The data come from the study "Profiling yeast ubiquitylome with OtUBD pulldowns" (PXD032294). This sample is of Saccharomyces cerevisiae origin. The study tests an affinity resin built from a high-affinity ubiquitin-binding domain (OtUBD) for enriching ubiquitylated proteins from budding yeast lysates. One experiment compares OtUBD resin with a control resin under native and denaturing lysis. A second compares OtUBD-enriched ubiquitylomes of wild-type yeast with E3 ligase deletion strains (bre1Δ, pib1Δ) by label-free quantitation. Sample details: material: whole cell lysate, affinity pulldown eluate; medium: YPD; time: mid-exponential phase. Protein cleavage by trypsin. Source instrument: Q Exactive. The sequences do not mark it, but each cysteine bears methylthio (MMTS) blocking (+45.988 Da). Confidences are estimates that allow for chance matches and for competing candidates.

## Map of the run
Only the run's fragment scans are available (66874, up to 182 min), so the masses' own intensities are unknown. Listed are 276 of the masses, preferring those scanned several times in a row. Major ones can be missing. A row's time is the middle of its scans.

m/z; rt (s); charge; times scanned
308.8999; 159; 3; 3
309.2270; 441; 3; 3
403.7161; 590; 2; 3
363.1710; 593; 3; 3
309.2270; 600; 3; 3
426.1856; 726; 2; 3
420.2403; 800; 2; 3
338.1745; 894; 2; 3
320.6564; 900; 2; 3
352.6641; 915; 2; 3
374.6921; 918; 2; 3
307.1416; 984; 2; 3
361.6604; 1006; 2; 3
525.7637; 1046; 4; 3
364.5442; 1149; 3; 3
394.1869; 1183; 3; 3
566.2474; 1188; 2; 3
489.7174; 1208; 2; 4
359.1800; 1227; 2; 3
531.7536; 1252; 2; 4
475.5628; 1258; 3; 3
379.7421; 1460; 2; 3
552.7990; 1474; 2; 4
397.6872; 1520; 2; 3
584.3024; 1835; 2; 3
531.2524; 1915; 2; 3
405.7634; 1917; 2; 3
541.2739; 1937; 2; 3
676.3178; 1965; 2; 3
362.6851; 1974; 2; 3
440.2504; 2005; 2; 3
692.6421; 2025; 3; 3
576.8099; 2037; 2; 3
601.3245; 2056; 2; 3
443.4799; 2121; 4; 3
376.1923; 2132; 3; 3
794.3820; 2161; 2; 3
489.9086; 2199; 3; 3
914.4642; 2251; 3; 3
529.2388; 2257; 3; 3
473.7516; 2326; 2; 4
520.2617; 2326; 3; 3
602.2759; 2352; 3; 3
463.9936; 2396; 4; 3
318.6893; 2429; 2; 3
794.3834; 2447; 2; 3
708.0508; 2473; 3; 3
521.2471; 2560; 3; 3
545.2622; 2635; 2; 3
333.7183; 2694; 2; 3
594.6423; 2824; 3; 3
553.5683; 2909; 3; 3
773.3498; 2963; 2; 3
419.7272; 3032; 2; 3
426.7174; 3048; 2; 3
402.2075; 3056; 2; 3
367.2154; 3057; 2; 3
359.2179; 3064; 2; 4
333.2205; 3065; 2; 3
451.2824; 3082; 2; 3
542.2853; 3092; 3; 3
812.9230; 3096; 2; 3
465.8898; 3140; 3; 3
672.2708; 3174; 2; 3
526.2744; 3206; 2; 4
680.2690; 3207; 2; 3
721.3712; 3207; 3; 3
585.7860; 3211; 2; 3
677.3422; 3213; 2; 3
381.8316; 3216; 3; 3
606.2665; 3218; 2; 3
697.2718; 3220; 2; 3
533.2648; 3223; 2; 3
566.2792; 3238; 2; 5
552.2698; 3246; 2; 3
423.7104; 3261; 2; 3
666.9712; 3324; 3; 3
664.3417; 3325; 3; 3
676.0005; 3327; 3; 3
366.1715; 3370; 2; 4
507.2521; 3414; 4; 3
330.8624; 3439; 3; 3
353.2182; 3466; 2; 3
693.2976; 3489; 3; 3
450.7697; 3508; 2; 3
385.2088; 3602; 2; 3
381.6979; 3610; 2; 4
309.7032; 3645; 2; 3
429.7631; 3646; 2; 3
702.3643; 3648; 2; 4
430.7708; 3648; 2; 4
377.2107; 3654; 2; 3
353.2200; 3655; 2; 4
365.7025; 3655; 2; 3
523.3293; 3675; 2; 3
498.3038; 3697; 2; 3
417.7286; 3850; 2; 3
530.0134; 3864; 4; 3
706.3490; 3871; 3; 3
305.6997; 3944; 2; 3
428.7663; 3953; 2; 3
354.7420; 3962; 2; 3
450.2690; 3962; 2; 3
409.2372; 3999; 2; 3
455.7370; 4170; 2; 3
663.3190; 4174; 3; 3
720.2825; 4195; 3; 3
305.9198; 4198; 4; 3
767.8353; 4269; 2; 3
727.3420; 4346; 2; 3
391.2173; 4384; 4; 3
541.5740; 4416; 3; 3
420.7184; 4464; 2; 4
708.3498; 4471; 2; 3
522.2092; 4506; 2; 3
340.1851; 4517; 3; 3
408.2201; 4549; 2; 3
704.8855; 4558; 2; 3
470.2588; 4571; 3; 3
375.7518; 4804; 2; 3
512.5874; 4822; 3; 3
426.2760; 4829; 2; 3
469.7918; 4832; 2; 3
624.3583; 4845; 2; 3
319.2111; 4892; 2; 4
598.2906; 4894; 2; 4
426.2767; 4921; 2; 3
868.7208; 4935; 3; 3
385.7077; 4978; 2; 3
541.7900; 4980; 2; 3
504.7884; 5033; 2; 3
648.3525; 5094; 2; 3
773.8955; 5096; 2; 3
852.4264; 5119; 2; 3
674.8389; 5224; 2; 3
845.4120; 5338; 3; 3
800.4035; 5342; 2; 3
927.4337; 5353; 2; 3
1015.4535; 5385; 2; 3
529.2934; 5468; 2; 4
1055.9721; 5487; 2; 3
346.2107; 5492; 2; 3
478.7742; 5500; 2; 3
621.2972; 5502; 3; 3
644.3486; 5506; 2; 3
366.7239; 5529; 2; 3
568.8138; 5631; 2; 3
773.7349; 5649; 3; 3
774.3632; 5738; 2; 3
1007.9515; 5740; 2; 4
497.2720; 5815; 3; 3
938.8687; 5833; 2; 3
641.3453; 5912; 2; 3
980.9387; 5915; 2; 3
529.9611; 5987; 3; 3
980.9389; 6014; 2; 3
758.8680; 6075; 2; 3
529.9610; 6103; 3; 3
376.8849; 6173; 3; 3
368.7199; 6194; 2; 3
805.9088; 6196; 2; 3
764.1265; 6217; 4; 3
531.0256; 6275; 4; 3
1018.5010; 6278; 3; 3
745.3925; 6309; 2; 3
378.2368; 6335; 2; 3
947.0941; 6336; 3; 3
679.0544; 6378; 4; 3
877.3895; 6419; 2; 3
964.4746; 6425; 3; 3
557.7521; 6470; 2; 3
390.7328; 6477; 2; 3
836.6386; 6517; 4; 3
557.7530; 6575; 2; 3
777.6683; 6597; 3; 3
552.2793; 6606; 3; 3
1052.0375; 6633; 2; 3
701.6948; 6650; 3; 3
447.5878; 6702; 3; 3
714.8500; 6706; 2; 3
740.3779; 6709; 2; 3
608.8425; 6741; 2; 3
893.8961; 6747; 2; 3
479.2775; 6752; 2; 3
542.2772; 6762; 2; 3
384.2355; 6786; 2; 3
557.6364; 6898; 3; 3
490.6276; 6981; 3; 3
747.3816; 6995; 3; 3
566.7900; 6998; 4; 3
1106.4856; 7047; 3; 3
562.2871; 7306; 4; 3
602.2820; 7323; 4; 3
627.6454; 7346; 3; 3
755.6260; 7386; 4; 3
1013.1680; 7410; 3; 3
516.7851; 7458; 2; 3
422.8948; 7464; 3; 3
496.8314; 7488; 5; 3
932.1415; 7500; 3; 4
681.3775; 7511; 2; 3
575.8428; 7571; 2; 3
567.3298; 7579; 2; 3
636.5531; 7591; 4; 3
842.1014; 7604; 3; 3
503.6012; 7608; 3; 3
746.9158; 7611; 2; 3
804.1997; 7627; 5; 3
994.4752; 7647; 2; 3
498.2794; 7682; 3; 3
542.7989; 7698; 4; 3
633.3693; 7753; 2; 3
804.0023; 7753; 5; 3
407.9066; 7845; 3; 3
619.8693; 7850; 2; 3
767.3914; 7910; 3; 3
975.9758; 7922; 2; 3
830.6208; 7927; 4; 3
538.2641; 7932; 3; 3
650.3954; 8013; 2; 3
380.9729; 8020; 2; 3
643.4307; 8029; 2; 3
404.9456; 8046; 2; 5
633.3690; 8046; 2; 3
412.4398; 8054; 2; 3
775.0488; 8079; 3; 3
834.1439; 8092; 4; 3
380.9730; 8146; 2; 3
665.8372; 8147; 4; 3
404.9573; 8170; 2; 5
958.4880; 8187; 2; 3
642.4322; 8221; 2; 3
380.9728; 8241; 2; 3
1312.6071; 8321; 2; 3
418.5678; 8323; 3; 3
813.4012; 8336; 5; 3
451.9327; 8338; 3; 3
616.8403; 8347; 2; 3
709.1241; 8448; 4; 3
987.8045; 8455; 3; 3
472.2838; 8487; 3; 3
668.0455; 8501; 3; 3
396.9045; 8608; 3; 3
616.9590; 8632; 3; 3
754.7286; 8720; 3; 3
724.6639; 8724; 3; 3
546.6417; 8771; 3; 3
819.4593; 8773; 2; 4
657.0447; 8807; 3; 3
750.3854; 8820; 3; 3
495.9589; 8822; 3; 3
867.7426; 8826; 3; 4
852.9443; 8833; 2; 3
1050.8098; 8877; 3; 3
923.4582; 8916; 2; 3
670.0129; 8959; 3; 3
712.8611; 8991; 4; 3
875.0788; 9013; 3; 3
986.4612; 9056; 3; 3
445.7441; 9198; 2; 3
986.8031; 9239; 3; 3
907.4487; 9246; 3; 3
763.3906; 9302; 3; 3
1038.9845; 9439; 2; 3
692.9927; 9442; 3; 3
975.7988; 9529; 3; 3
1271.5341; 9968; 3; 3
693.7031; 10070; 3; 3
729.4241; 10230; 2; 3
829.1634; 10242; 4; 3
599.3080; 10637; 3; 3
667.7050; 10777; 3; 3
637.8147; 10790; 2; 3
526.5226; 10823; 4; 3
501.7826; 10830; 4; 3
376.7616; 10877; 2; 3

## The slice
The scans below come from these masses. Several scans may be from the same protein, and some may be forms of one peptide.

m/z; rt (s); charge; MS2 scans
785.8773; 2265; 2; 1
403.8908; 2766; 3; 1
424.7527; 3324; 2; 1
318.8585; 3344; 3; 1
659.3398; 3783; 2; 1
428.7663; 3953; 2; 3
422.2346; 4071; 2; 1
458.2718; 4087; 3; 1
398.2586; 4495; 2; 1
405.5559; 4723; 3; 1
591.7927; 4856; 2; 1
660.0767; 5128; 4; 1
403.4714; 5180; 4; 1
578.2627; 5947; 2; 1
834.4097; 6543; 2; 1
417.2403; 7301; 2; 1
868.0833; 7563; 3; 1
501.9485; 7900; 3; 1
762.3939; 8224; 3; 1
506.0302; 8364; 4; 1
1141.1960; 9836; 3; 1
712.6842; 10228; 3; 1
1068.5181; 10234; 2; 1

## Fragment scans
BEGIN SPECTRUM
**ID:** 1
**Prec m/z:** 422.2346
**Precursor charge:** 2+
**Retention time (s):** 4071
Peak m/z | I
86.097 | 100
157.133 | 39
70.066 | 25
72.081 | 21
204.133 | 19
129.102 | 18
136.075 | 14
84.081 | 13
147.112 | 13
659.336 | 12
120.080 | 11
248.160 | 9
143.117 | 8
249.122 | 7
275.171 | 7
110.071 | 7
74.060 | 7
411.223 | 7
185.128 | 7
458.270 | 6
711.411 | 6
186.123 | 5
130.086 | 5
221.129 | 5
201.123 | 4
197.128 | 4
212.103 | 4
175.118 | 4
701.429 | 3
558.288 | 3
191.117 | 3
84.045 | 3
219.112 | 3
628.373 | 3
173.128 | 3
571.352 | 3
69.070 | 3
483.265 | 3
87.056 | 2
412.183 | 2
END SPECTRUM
Shortlist:
- AITFYTK 99%
Annotated peaks: [(74.06, "Imm-T"), (84.08, "Imm-K-NH3"), (86.10, "Imm-L/I"), (120.08, "Imm-F"), (129.10, "y_1-H2O"), (130.09, "y_1-NH3"), (136.08, "Imm-Y"), (147.11, "y_1"), (157.13, "a_2"), (185.13, "b_2"), (221.13, "int(TF-CO)"), (248.16, "y_2"), (249.12, "int(TF)"), (411.22, "y_3"), (412.18, "int(TFY)"), (558.29, "y_4"), (659.34, "y_5")]

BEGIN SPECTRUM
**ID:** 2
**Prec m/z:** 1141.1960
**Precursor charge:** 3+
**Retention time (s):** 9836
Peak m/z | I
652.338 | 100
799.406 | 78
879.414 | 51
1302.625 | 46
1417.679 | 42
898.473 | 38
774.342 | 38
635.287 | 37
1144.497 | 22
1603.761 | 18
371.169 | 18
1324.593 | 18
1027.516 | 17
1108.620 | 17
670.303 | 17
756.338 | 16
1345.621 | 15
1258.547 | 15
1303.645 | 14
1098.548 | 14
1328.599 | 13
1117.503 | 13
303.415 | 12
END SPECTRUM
Shortlist: no reliable match

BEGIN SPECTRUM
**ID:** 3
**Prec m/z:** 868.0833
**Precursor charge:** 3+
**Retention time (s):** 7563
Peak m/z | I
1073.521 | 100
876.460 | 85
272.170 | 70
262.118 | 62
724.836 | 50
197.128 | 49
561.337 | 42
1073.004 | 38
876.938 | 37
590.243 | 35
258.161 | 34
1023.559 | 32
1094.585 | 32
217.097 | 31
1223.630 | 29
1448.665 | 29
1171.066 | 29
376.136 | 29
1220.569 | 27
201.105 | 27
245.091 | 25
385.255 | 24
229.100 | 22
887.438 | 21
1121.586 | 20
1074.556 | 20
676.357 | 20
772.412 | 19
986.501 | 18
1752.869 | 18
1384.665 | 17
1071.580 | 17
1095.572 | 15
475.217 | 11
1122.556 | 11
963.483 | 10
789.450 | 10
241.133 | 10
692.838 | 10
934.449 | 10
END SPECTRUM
Shortlist:
- FNPVYDDPSTDKEAFSLDSSVIR 90%
Annotated peaks: [(197.13, "int(PV)"), (245.09, "b_2-NH3"), (262.12, "b_2"), (272.17, "y_5-H2O 2+"), (475.22, "int(PVYD)"), (561.34, "y_5"), (590.24, "int(PVYDD)"), (676.36, "y_6"), (772.41, "y_7-NH3"), (789.45, "y_7"), (1023.56, "y_9"), (1073.00, "y_19 2+"), (1094.59, "y_10"), (1171.07, "y_21 2+"), (1223.63, "y_11")]

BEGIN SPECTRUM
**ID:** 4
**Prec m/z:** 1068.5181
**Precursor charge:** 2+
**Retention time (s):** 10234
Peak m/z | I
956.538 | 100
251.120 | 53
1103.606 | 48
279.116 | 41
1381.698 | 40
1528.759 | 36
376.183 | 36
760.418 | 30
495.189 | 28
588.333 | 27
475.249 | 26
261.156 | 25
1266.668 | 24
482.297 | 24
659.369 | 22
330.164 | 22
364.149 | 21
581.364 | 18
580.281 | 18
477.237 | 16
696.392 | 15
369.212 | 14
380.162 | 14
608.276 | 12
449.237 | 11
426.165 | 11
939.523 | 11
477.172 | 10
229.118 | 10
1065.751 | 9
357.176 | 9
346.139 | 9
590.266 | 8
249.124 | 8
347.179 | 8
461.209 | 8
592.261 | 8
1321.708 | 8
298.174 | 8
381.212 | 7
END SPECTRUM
Shortlist:
- MFTDLFDYFPVTALVDNK 99%
Annotated peaks: [(229.12, "int(DL)"), (249.12, "int(FT)"), (251.12, "a_2"), (261.16, "y_2"), (279.12, "b_2"), (298.17, "int(PVT)"), (330.16, "int(TDL)"), (346.14, "int(FTD-H2O)"), (364.15, "int(FTD)"), (369.21, "int(PVTA)"), (376.18, "y_3"), (380.16, "b_3"), (426.17, "int(FDY)"), (475.25, "y_4"), (482.30, "int(PVTAL)"), (495.19, "b_4"), (580.28, "a_5"), (581.36, "int(PVTALV)"), (588.33, "y_5"), (590.27, "b_5-H2O"), (608.28, "b_5"), (659.37, "y_6"), (760.42, "y_7"), (956.54, "y_9"), (1103.61, "y_10"), (1266.67, "y_11"), (1381.70, "y_12"), (1528.76, "y_13")]

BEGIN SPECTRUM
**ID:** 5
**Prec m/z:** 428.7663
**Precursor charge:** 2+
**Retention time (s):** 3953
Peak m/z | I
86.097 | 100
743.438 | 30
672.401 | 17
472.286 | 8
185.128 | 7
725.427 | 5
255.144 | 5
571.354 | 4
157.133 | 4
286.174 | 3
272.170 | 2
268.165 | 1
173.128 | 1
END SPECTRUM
Shortlist:
- IKETLPR 50%
Annotated peaks: [(86.10, "Imm-L/I"), (255.14, "y_2-NH3"), (272.17, "y_2"), (472.29, "b_4"), (725.43, "y_6-H2O"), (743.44, "y_6")]

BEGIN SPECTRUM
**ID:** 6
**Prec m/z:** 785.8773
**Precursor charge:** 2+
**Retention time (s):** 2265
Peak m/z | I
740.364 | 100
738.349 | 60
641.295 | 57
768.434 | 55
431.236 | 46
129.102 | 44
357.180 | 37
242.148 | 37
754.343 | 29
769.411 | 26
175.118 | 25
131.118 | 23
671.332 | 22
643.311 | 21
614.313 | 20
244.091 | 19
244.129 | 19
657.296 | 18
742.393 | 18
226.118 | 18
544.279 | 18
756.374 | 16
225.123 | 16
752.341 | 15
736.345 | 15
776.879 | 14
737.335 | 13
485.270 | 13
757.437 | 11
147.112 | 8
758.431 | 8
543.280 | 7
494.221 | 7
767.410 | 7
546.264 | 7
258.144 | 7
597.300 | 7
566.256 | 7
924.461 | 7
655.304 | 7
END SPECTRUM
Shortlist: unassigned

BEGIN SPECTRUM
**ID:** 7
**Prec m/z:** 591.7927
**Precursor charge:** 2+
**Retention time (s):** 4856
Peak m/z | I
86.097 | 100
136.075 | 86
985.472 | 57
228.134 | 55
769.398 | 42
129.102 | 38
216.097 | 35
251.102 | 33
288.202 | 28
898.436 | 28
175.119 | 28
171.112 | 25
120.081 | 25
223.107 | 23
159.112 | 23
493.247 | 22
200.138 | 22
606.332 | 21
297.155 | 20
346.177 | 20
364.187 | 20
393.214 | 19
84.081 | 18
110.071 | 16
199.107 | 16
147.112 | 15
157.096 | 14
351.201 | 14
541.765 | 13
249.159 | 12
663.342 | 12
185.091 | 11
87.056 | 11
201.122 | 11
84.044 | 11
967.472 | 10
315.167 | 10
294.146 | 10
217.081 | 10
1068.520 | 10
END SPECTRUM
Shortlist:
- TNFNLAEVM(+15.99)K 98%
Annotated peaks: [(84.04, "Imm-E-H2O"), (84.08, "Imm-K-NH3"), (86.10, "Imm-L/I"), (87.06, "Imm-N"), (120.08, "Imm-F"), (129.10, "y_1-H2O"), (147.11, "y_1"), (216.10, "b_2"), (294.15, "y_2"), (297.16, "y_5 2+"), (393.21, "y_3")]

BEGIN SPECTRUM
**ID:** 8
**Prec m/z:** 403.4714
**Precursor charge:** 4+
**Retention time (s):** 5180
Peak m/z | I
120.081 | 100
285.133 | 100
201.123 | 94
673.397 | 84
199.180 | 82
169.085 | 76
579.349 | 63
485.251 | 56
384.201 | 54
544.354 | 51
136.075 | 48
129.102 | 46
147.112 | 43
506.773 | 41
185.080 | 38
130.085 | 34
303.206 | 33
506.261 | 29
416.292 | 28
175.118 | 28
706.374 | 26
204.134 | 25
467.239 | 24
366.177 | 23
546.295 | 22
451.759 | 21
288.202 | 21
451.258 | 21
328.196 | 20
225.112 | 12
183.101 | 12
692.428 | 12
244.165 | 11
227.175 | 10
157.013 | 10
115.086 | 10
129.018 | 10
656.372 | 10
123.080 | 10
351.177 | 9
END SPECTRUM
Shortlist:
- FHVTPQDIEQLRK 99%
Annotated peaks: [(120.08, "Imm-F"), (129.10, "y_1-H2O"), (130.09, "y_1-NH3"), (147.11, "y_1"), (201.12, "int(VT)"), (285.13, "b_2"), (328.20, "y_5-H2O 2+"), (384.20, "b_3"), (416.29, "y_3"), (451.26, "y_7 2+"), (451.76, "y_7 2+ M+1"), (467.24, "b_4-H2O"), (485.25, "b_4"), (506.77, "y_8-NH3 2+"), (544.35, "y_4"), (656.37, "y_5-NH3"), (673.40, "y_5")]

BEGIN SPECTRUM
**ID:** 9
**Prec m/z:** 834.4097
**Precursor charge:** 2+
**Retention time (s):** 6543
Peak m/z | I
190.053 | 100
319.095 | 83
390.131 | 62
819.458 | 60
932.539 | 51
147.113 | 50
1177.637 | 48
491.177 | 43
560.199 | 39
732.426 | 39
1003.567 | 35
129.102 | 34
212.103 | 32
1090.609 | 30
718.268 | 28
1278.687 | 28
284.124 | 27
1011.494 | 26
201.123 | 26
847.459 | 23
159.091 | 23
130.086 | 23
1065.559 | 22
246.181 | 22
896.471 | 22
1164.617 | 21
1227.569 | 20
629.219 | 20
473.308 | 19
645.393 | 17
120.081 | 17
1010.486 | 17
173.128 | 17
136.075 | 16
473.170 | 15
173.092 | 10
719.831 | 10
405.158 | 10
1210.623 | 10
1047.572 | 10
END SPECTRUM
Shortlist:
- (+42.01)-M(+15.99)EATSSALSSTANLVK 99%
Annotated peaks: [(129.10, "y_1-H2O"), (130.09, "y_1-NH3"), (147.11, "y_1"), (173.09, "int(AT)"), (173.13, "int(LS-CO)"), (190.05, "b_1"), (201.12, "int(LS)"), (246.18, "y_2"), (319.10, "b_2"), (390.13, "b_3"), (473.17, "b_4-H2O"), (473.31, "y_4"), (491.18, "b_4"), (560.20, "b_5-H2O"), (645.39, "y_6"), (718.27, "b_7-H2O"), (732.43, "y_7"), (819.46, "y_8"), (932.54, "y_9"), (1003.57, "y_10"), (1090.61, "y_11"), (1177.64, "y_12"), (1278.69, "y_13")]

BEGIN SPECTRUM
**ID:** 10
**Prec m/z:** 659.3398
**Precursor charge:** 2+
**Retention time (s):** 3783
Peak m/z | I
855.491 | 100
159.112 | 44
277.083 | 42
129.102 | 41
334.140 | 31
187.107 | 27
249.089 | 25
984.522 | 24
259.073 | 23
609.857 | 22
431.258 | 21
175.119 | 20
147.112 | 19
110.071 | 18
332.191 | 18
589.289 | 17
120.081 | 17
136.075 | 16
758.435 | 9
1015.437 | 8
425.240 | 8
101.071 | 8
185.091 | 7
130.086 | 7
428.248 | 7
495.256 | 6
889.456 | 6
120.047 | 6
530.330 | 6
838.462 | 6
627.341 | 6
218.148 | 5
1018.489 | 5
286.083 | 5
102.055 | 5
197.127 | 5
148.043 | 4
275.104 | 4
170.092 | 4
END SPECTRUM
Shortlist:
- SVM(+15.99)EPVEVVNAK 99%
Annotated peaks: [(102.06, "Imm-E"), (129.10, "y_1-H2O"), (130.09, "y_1-NH3"), (147.11, "y_1"), (159.11, "a_2"), (187.11, "b_2"), (197.13, "int(PV)"), (218.15, "y_2"), (249.09, "int(M(+15.99)E-CO)"), (259.07, "int(M(+15.99)E-H2O)"), (277.08, "int(M(+15.99)E)"), (332.19, "y_3"), (334.14, "b_3"), (425.24, "int(PVEV)"), (428.25, "y_8 2+"), (431.26, "y_4"), (530.33, "y_5"), (627.34, "precursor-CH4SO 2+"), (758.44, "y_7"), (838.46, "y_8-NH3"), (855.49, "y_8"), (984.52, "y_9")]

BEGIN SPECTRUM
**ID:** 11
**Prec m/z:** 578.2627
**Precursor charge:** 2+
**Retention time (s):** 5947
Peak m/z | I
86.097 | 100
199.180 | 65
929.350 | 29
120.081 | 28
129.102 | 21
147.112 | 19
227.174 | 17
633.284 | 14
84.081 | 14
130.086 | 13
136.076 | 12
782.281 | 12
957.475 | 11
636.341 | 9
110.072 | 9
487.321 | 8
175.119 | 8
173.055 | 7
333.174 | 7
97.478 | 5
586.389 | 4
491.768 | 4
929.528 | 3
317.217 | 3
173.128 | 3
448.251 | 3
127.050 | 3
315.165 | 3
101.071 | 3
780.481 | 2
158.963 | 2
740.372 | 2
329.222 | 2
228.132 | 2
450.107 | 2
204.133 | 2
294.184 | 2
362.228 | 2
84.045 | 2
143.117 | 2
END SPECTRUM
Shortlist:
- LIFCGNEEGK 99%
Annotated peaks: [(84.05, "Imm-E-H2O"), (84.08, "Imm-K-NH3"), (86.10, "Imm-L/I"), (120.08, "Imm-F"), (129.10, "y_1-H2O"), (130.09, "y_1-NH3"), (147.11, "y_1"), (199.18, "a_2"), (204.13, "y_2"), (227.17, "b_2"), (315.17, "y_3-H2O"), (333.17, "y_3"), (450.11, "int(CGNE)"), (633.28, "y_6"), (782.28, "y_7"), (929.35, "y_8")]

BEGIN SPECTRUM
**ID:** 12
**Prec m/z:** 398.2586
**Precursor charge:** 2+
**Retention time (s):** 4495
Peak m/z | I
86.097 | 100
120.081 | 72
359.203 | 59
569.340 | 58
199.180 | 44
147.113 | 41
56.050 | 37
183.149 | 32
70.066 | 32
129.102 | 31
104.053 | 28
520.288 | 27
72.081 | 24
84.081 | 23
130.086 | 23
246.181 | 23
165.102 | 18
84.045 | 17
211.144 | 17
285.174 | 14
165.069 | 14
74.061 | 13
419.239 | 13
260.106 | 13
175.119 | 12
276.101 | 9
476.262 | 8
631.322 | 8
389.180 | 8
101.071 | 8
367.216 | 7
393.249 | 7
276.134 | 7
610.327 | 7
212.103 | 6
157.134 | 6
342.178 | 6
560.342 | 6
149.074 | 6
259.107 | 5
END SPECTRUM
Shortlist:
- LIPLPSR 85%
Annotated peaks: [(70.07, "Imm-P"), (86.10, "Imm-L/I"), (175.12, "y_1"), (199.18, "a_2"), (285.17, "y_5 2+"), (342.18, "y_3-NH3"), (359.20, "y_3"), (569.34, "y_5")]

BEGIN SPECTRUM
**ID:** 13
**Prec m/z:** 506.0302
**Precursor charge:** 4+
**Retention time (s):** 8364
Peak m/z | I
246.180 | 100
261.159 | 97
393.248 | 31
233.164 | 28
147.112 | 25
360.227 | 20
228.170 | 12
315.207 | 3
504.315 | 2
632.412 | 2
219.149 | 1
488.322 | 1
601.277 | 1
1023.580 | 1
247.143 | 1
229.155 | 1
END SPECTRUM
Shortlist:
- ANVKDEEIVDYIKPLFK 90%
Annotated peaks: [(147.11, "y_1"), (504.32, "y_4"), (632.41, "y_5"), (1023.58, "y_8")]

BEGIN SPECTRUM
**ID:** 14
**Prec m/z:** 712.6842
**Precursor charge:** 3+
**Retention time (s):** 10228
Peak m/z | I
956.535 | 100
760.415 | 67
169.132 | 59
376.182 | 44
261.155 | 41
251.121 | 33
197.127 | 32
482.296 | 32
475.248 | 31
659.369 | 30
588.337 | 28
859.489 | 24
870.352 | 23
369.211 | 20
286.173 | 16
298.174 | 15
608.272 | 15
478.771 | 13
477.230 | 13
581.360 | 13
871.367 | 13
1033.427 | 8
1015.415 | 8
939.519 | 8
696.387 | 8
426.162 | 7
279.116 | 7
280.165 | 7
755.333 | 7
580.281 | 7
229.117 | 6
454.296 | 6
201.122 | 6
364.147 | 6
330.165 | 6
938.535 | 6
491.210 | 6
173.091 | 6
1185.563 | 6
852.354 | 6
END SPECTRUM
The same neutral mass as scan 4, at another charge and at about the same time. The peaks in common include scan 4's b_5, y_2, y_3, y_4, y_5, y_6, y_7 and y_9.
Shortlist:
- MFTDLFDYFPVTALVDNK 99%
Annotated peaks: [(169.13, "int(PV-CO)"), (173.09, "int(TA)"), (197.13, "int(PV)"), (201.12, "int(VT)"), (229.12, "int(DL)"), (251.12, "a_2"), (261.16, "y_2"), (279.12, "b_2"), (280.17, "int(PVT-H2O)"), (286.17, "int(TAL)"), (298.17, "int(PVT)"), (330.17, "int(TDL)"), (364.15, "int(FTD)"), (369.21, "int(PVTA)"), (376.18, "y_3"), (426.16, "int(FDY)"), (475.25, "y_4"), (477.23, "int(FTDL)"), (478.77, "y_9 2+"), (482.30, "int(PVTAL)"), (491.21, "int(DLFD)"), (580.28, "a_5"), (581.36, "int(PVTALV)"), (588.34, "y_5"), (608.27, "b_5"), (659.37, "y_6"), (755.33, "b_6"), (760.42, "y_7"), (852.35, "b_7-H2O"), (859.49, "y_8"), (938.54, "y_9-H2O"), (939.52, "y_9-NH3"), (956.54, "y_9"), (1015.42, "b_8-H2O"), (1033.43, "b_8")]

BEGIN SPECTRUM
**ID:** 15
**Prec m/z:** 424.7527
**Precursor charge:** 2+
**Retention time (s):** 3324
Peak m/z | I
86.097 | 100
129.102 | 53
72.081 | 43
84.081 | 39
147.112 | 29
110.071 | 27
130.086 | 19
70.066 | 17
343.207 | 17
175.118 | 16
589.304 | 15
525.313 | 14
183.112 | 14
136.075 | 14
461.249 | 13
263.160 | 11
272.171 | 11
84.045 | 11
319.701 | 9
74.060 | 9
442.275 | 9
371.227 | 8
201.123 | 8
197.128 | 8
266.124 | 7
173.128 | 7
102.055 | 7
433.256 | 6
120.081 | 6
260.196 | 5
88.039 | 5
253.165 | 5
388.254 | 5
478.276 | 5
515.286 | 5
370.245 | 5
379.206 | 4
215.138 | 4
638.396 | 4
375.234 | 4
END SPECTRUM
Shortlist:
- (-17.03)-QVLHQIK 99%
Annotated peaks: [(72.08, "Imm-V"), (84.05, "a_1"), (84.08, "Imm-K-NH3"), (86.10, "Imm-L/I"), (110.07, "Imm-H"), (129.10, "y_1-H2O"), (130.09, "y_1-NH3"), (147.11, "y_1"), (183.11, "a_2"), (260.20, "y_2"), (263.16, "y_4 2+"), (266.12, "int(HQ)"), (319.70, "y_5 2+"), (370.25, "y_3-H2O"), (371.23, "y_3-NH3"), (379.21, "int(LHQ)"), (388.25, "y_3"), (433.26, "a_4"), (461.25, "b_4"), (478.28, "int(VLHQ)"), (525.31, "y_4"), (589.30, "b_5"), (638.40, "y_5")]

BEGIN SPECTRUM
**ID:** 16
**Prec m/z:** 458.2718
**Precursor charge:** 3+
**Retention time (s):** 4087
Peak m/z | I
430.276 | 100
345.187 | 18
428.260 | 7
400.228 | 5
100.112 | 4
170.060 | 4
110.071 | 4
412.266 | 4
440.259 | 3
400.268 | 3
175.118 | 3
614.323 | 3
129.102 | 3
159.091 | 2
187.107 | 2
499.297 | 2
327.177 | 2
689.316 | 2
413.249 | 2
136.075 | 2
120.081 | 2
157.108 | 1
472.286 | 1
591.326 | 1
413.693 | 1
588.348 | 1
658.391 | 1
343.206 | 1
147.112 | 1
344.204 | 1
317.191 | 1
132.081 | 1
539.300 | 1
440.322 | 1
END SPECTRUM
Shortlist:
- KVLVM(+15.99)AVDGVAPR selected as M+2 70%
Annotated peaks: [(157.11, "y_1-H2O"), (175.12, "y_1"), (343.21, "y_3"), (440.32, "b_4"), (499.30, "y_5"), (614.32, "y_6"), (658.39, "b_6")]

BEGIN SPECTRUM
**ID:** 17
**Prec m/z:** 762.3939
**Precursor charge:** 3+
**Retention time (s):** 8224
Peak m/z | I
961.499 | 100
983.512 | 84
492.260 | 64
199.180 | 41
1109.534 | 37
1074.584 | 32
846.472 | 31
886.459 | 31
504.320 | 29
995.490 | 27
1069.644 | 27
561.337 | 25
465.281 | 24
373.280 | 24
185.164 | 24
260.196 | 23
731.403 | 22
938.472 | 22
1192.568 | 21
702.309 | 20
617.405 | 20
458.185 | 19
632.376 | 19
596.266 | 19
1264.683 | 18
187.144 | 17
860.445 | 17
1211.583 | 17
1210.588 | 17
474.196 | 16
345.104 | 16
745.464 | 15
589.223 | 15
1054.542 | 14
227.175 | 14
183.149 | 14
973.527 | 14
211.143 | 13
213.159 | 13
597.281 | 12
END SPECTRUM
Shortlist: unassigned
Several fragments fit a peptide of similar m/z: IITHPNFNGNTLDNDIMLIK [z=3] - b_2 227.18, y_2 260.20, y_3 373.28, b_4 465.28, y_4 504.32, y_5 617.41, y_7 846.47, y_8 961.50, y_9 1074.58

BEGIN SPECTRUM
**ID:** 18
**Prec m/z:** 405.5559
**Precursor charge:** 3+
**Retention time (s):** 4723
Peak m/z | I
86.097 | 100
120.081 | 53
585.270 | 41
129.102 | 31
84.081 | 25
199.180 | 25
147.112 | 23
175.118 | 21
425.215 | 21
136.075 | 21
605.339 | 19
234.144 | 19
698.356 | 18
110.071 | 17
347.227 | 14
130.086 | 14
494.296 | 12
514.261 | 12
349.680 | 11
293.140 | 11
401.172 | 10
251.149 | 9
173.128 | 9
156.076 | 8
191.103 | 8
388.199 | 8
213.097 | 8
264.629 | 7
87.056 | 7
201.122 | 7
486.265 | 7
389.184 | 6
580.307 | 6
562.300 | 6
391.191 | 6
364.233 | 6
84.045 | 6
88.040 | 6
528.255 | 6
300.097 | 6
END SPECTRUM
Shortlist:
- IHISEPLSYR 70%
Annotated peaks: [(84.05, "Imm-E-H2O"), (86.10, "Imm-L/I"), (110.07, "Imm-H"), (136.08, "Imm-Y"), (175.12, "y_1"), (251.15, "b_2"), (364.23, "b_3"), (425.22, "y_3"), (562.30, "b_5-H2O"), (580.31, "b_5")]

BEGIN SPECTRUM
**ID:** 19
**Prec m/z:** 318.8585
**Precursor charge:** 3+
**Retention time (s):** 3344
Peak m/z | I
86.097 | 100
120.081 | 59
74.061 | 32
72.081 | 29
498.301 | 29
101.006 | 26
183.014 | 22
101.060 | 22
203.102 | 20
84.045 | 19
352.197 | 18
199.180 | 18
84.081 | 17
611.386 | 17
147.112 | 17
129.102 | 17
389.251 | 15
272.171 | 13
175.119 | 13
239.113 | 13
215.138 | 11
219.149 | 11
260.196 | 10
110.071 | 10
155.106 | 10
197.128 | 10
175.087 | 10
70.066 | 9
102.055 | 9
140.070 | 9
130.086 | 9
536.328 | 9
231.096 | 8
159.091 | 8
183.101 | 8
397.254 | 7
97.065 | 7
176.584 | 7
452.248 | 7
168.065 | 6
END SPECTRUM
Shortlist:
- TELITHLK 99%
Annotated peaks: [(74.06, "y_1 2+"), (84.05, "Imm-E-H2O"), (84.08, "Imm-K-NH3"), (86.10, "Imm-L/I"), (102.06, "Imm-E"), (110.07, "Imm-H"), (129.10, "y_1-H2O"), (130.09, "y_1-NH3"), (147.11, "y_1"), (203.10, "a_2"), (231.10, "b_2"), (260.20, "y_2"), (352.20, "int(ITH)"), (397.25, "y_3"), (498.30, "y_4"), (611.39, "y_5")]

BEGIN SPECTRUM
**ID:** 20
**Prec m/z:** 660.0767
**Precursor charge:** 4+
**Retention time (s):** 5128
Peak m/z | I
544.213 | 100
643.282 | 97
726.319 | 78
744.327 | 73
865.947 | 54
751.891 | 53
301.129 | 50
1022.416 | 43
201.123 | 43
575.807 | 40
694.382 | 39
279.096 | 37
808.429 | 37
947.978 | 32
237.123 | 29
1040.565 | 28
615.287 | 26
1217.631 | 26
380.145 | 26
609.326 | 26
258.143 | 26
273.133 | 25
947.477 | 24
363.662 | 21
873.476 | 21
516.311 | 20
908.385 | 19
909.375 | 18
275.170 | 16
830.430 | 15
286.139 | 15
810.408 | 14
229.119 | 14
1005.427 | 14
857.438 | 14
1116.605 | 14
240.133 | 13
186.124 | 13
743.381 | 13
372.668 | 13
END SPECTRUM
Shortlist:
- HYAGDVTYDIDGITDKNKDQLQK 99%
Annotated peaks: [(201.12, "int(VT)"), (229.12, "int(DI)"), (258.14, "y_2-NH3"), (273.13, "a_2"), (275.17, "y_2"), (279.10, "int(YD)"), (286.14, "int(IDG)"), (301.13, "b_2"), (363.66, "b_7-H2O 2+"), (372.67, "b_7 2+"), (380.15, "int(TYD)"), (516.31, "y_4"), (544.21, "b_5"), (609.33, "y_10 2+"), (615.29, "a_6"), (643.28, "b_6"), (694.38, "y_12 2+"), (726.32, "b_7-H2O"), (743.38, "y_13-NH3 2+"), (744.33, "b_7"), (751.89, "y_13 2+"), (808.43, "y_14 2+"), (857.44, "y_15-NH3 2+"), (865.95, "y_15 2+"), (873.48, "y_7"), (947.48, "y_16 2+"), (947.98, "y_16 2+ M+1"), (1022.42, "b_9"), (1116.61, "y_9")]

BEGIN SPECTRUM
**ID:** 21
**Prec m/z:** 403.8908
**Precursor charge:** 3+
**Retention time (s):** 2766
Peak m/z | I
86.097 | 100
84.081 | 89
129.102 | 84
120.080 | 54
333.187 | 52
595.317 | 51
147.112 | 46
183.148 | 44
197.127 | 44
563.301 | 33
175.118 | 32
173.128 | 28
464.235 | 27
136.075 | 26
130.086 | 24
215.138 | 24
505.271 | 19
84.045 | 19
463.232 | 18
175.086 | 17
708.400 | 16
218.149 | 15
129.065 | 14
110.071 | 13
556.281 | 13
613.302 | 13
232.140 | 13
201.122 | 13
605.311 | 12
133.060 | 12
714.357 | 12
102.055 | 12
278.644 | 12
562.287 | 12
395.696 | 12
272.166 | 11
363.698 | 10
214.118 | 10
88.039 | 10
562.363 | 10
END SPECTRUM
Shortlist:
- KIAFTGSTATGR 90%
Annotated peaks: [(84.08, "Imm-K-NH3"), (86.10, "Imm-L/I"), (120.08, "Imm-F"), (175.12, "y_1"), (232.14, "y_2"), (272.17, "b_5-H2O 2+"), (333.19, "y_3"), (505.27, "y_5")]

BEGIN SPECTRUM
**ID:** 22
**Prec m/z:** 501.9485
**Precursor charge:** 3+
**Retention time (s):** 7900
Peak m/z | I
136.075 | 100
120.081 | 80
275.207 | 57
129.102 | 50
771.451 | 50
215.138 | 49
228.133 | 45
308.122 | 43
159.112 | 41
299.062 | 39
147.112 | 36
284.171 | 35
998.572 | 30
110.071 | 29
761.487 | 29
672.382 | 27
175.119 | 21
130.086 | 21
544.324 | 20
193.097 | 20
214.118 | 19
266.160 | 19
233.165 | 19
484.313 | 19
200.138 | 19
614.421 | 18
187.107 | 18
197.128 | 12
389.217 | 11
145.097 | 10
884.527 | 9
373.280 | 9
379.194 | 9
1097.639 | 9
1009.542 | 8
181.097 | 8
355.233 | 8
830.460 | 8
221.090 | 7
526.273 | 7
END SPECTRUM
Shortlist:
- VSGYVNIVQFLHK 99%
Annotated peaks: [(110.07, "Imm-H"), (120.08, "Imm-F"), (129.10, "y_1-H2O"), (130.09, "y_1-NH3"), (136.08, "Imm-Y"), (147.11, "y_1"), (159.11, "a_2"), (187.11, "b_2"), (193.10, "int(GY-CO)"), (200.14, "int(NI-CO)"), (214.12, "int(VN)"), (221.09, "int(GY)"), (228.13, "int(NI)"), (266.16, "y_2-H2O"), (284.17, "y_2"), (308.12, "int(SGY)"), (389.22, "int(QFL)"), (526.27, "int(QFLH)"), (544.32, "y_4"), (672.38, "y_5"), (771.45, "y_6"), (884.53, "y_7"), (998.57, "y_8"), (1097.64, "y_9")]

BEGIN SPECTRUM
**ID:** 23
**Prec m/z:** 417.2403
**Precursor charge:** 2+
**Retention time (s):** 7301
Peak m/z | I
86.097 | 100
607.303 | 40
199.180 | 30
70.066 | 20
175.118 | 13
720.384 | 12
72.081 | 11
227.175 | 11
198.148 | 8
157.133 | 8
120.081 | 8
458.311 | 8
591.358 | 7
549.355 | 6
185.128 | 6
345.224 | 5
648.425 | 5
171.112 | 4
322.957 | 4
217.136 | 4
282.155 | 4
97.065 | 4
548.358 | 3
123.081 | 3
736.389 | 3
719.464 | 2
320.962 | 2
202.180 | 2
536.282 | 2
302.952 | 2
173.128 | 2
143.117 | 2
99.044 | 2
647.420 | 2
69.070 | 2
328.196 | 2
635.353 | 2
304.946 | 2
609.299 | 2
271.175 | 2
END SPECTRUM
Shortlist:
- ILCLGIR 99%
Annotated peaks: [(86.10, "Imm-L/I"), (143.12, "int(LG-CO)"), (171.11, "int(LG)"), (175.12, "y_1"), (199.18, "a_2"), (227.18, "b_2"), (271.18, "y_2-NH3"), (328.20, "y_3-NH3"), (345.22, "y_3"), (458.31, "y_4"), (607.30, "y_5"), (720.38, "y_6")]

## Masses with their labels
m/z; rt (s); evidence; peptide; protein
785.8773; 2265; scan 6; unassigned; -
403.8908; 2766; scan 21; KIAFTGSTATGR; ALD5
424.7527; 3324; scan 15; (-17.03)-QVLHQIK; MYO5
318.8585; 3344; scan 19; TELITHLK; MYO5
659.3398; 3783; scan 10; SVM(+15.99)EPVEVVNAK; DEG1
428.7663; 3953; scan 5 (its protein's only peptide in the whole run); IKETLPR (uncertain); GFD1, if the peptide is right (rests on one peptide)
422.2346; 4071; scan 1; AITFYTK; ROK1
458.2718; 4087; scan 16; KVLVM(+15.99)AVDGVAPR selected as M+2 (uncertain); RAT1, if the peptide is right
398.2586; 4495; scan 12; LIPLPSR; RAT1
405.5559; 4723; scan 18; IHISEPLSYR (uncertain); GAA1, if the peptide is right
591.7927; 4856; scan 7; TNFNLAEVM(+15.99)K; RAT1
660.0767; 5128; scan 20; HYAGDVTYDIDGITDKNKDQLQK; MYO5
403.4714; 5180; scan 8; FHVTPQDIEQLRK; RAT1
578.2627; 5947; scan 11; LIFCGNEEGK; ROK1
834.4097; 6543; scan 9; (+42.01)-M(+15.99)EATSSALSSTANLVK; AVT7
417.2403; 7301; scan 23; ILCLGIR; GAA1
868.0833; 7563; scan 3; FNPVYDDPSTDKEAFSLDSSVIR; MET5
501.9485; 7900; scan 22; VSGYVNIVQFLHK; SAM37
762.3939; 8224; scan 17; unassigned; -
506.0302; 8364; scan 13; ANVKDEEIVDYIKPLFK; MET5
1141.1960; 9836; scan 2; unassigned; -
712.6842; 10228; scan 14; MFTDLFDYFPVTALVDNK; PPH22
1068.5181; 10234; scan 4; MFTDLFDYFPVTALVDNK; PPH22

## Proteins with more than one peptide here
- Scans 1 and 11: 2 peptides of ATP-dependent RNA helicase ROK1 (ROK1, P45818). These scans cover residues 349-358 and 472-478 of its 564 residues.
- Scans 3 and 13: 2 peptides of Sulfite reductase [NADPH] subunit beta (MET5, P47169). These scans cover residues 601-623 and 1386-1402 of its 1442 residues.
- Scans 7, 8 and 12: 3 peptides of 5'-3' exoribonuclease 2 (RAT1, Q02792). These scans cover residues 501-510, 613-625 and 850-856 of its 1006 residues. Scan 16 may belong here too.
- Scans 15, 19 and 20: 3 peptides of Myosin-5 (MYO5, Q04439). These scans cover residues 525-547, 621-627 and 900-907 of its 1219 residues.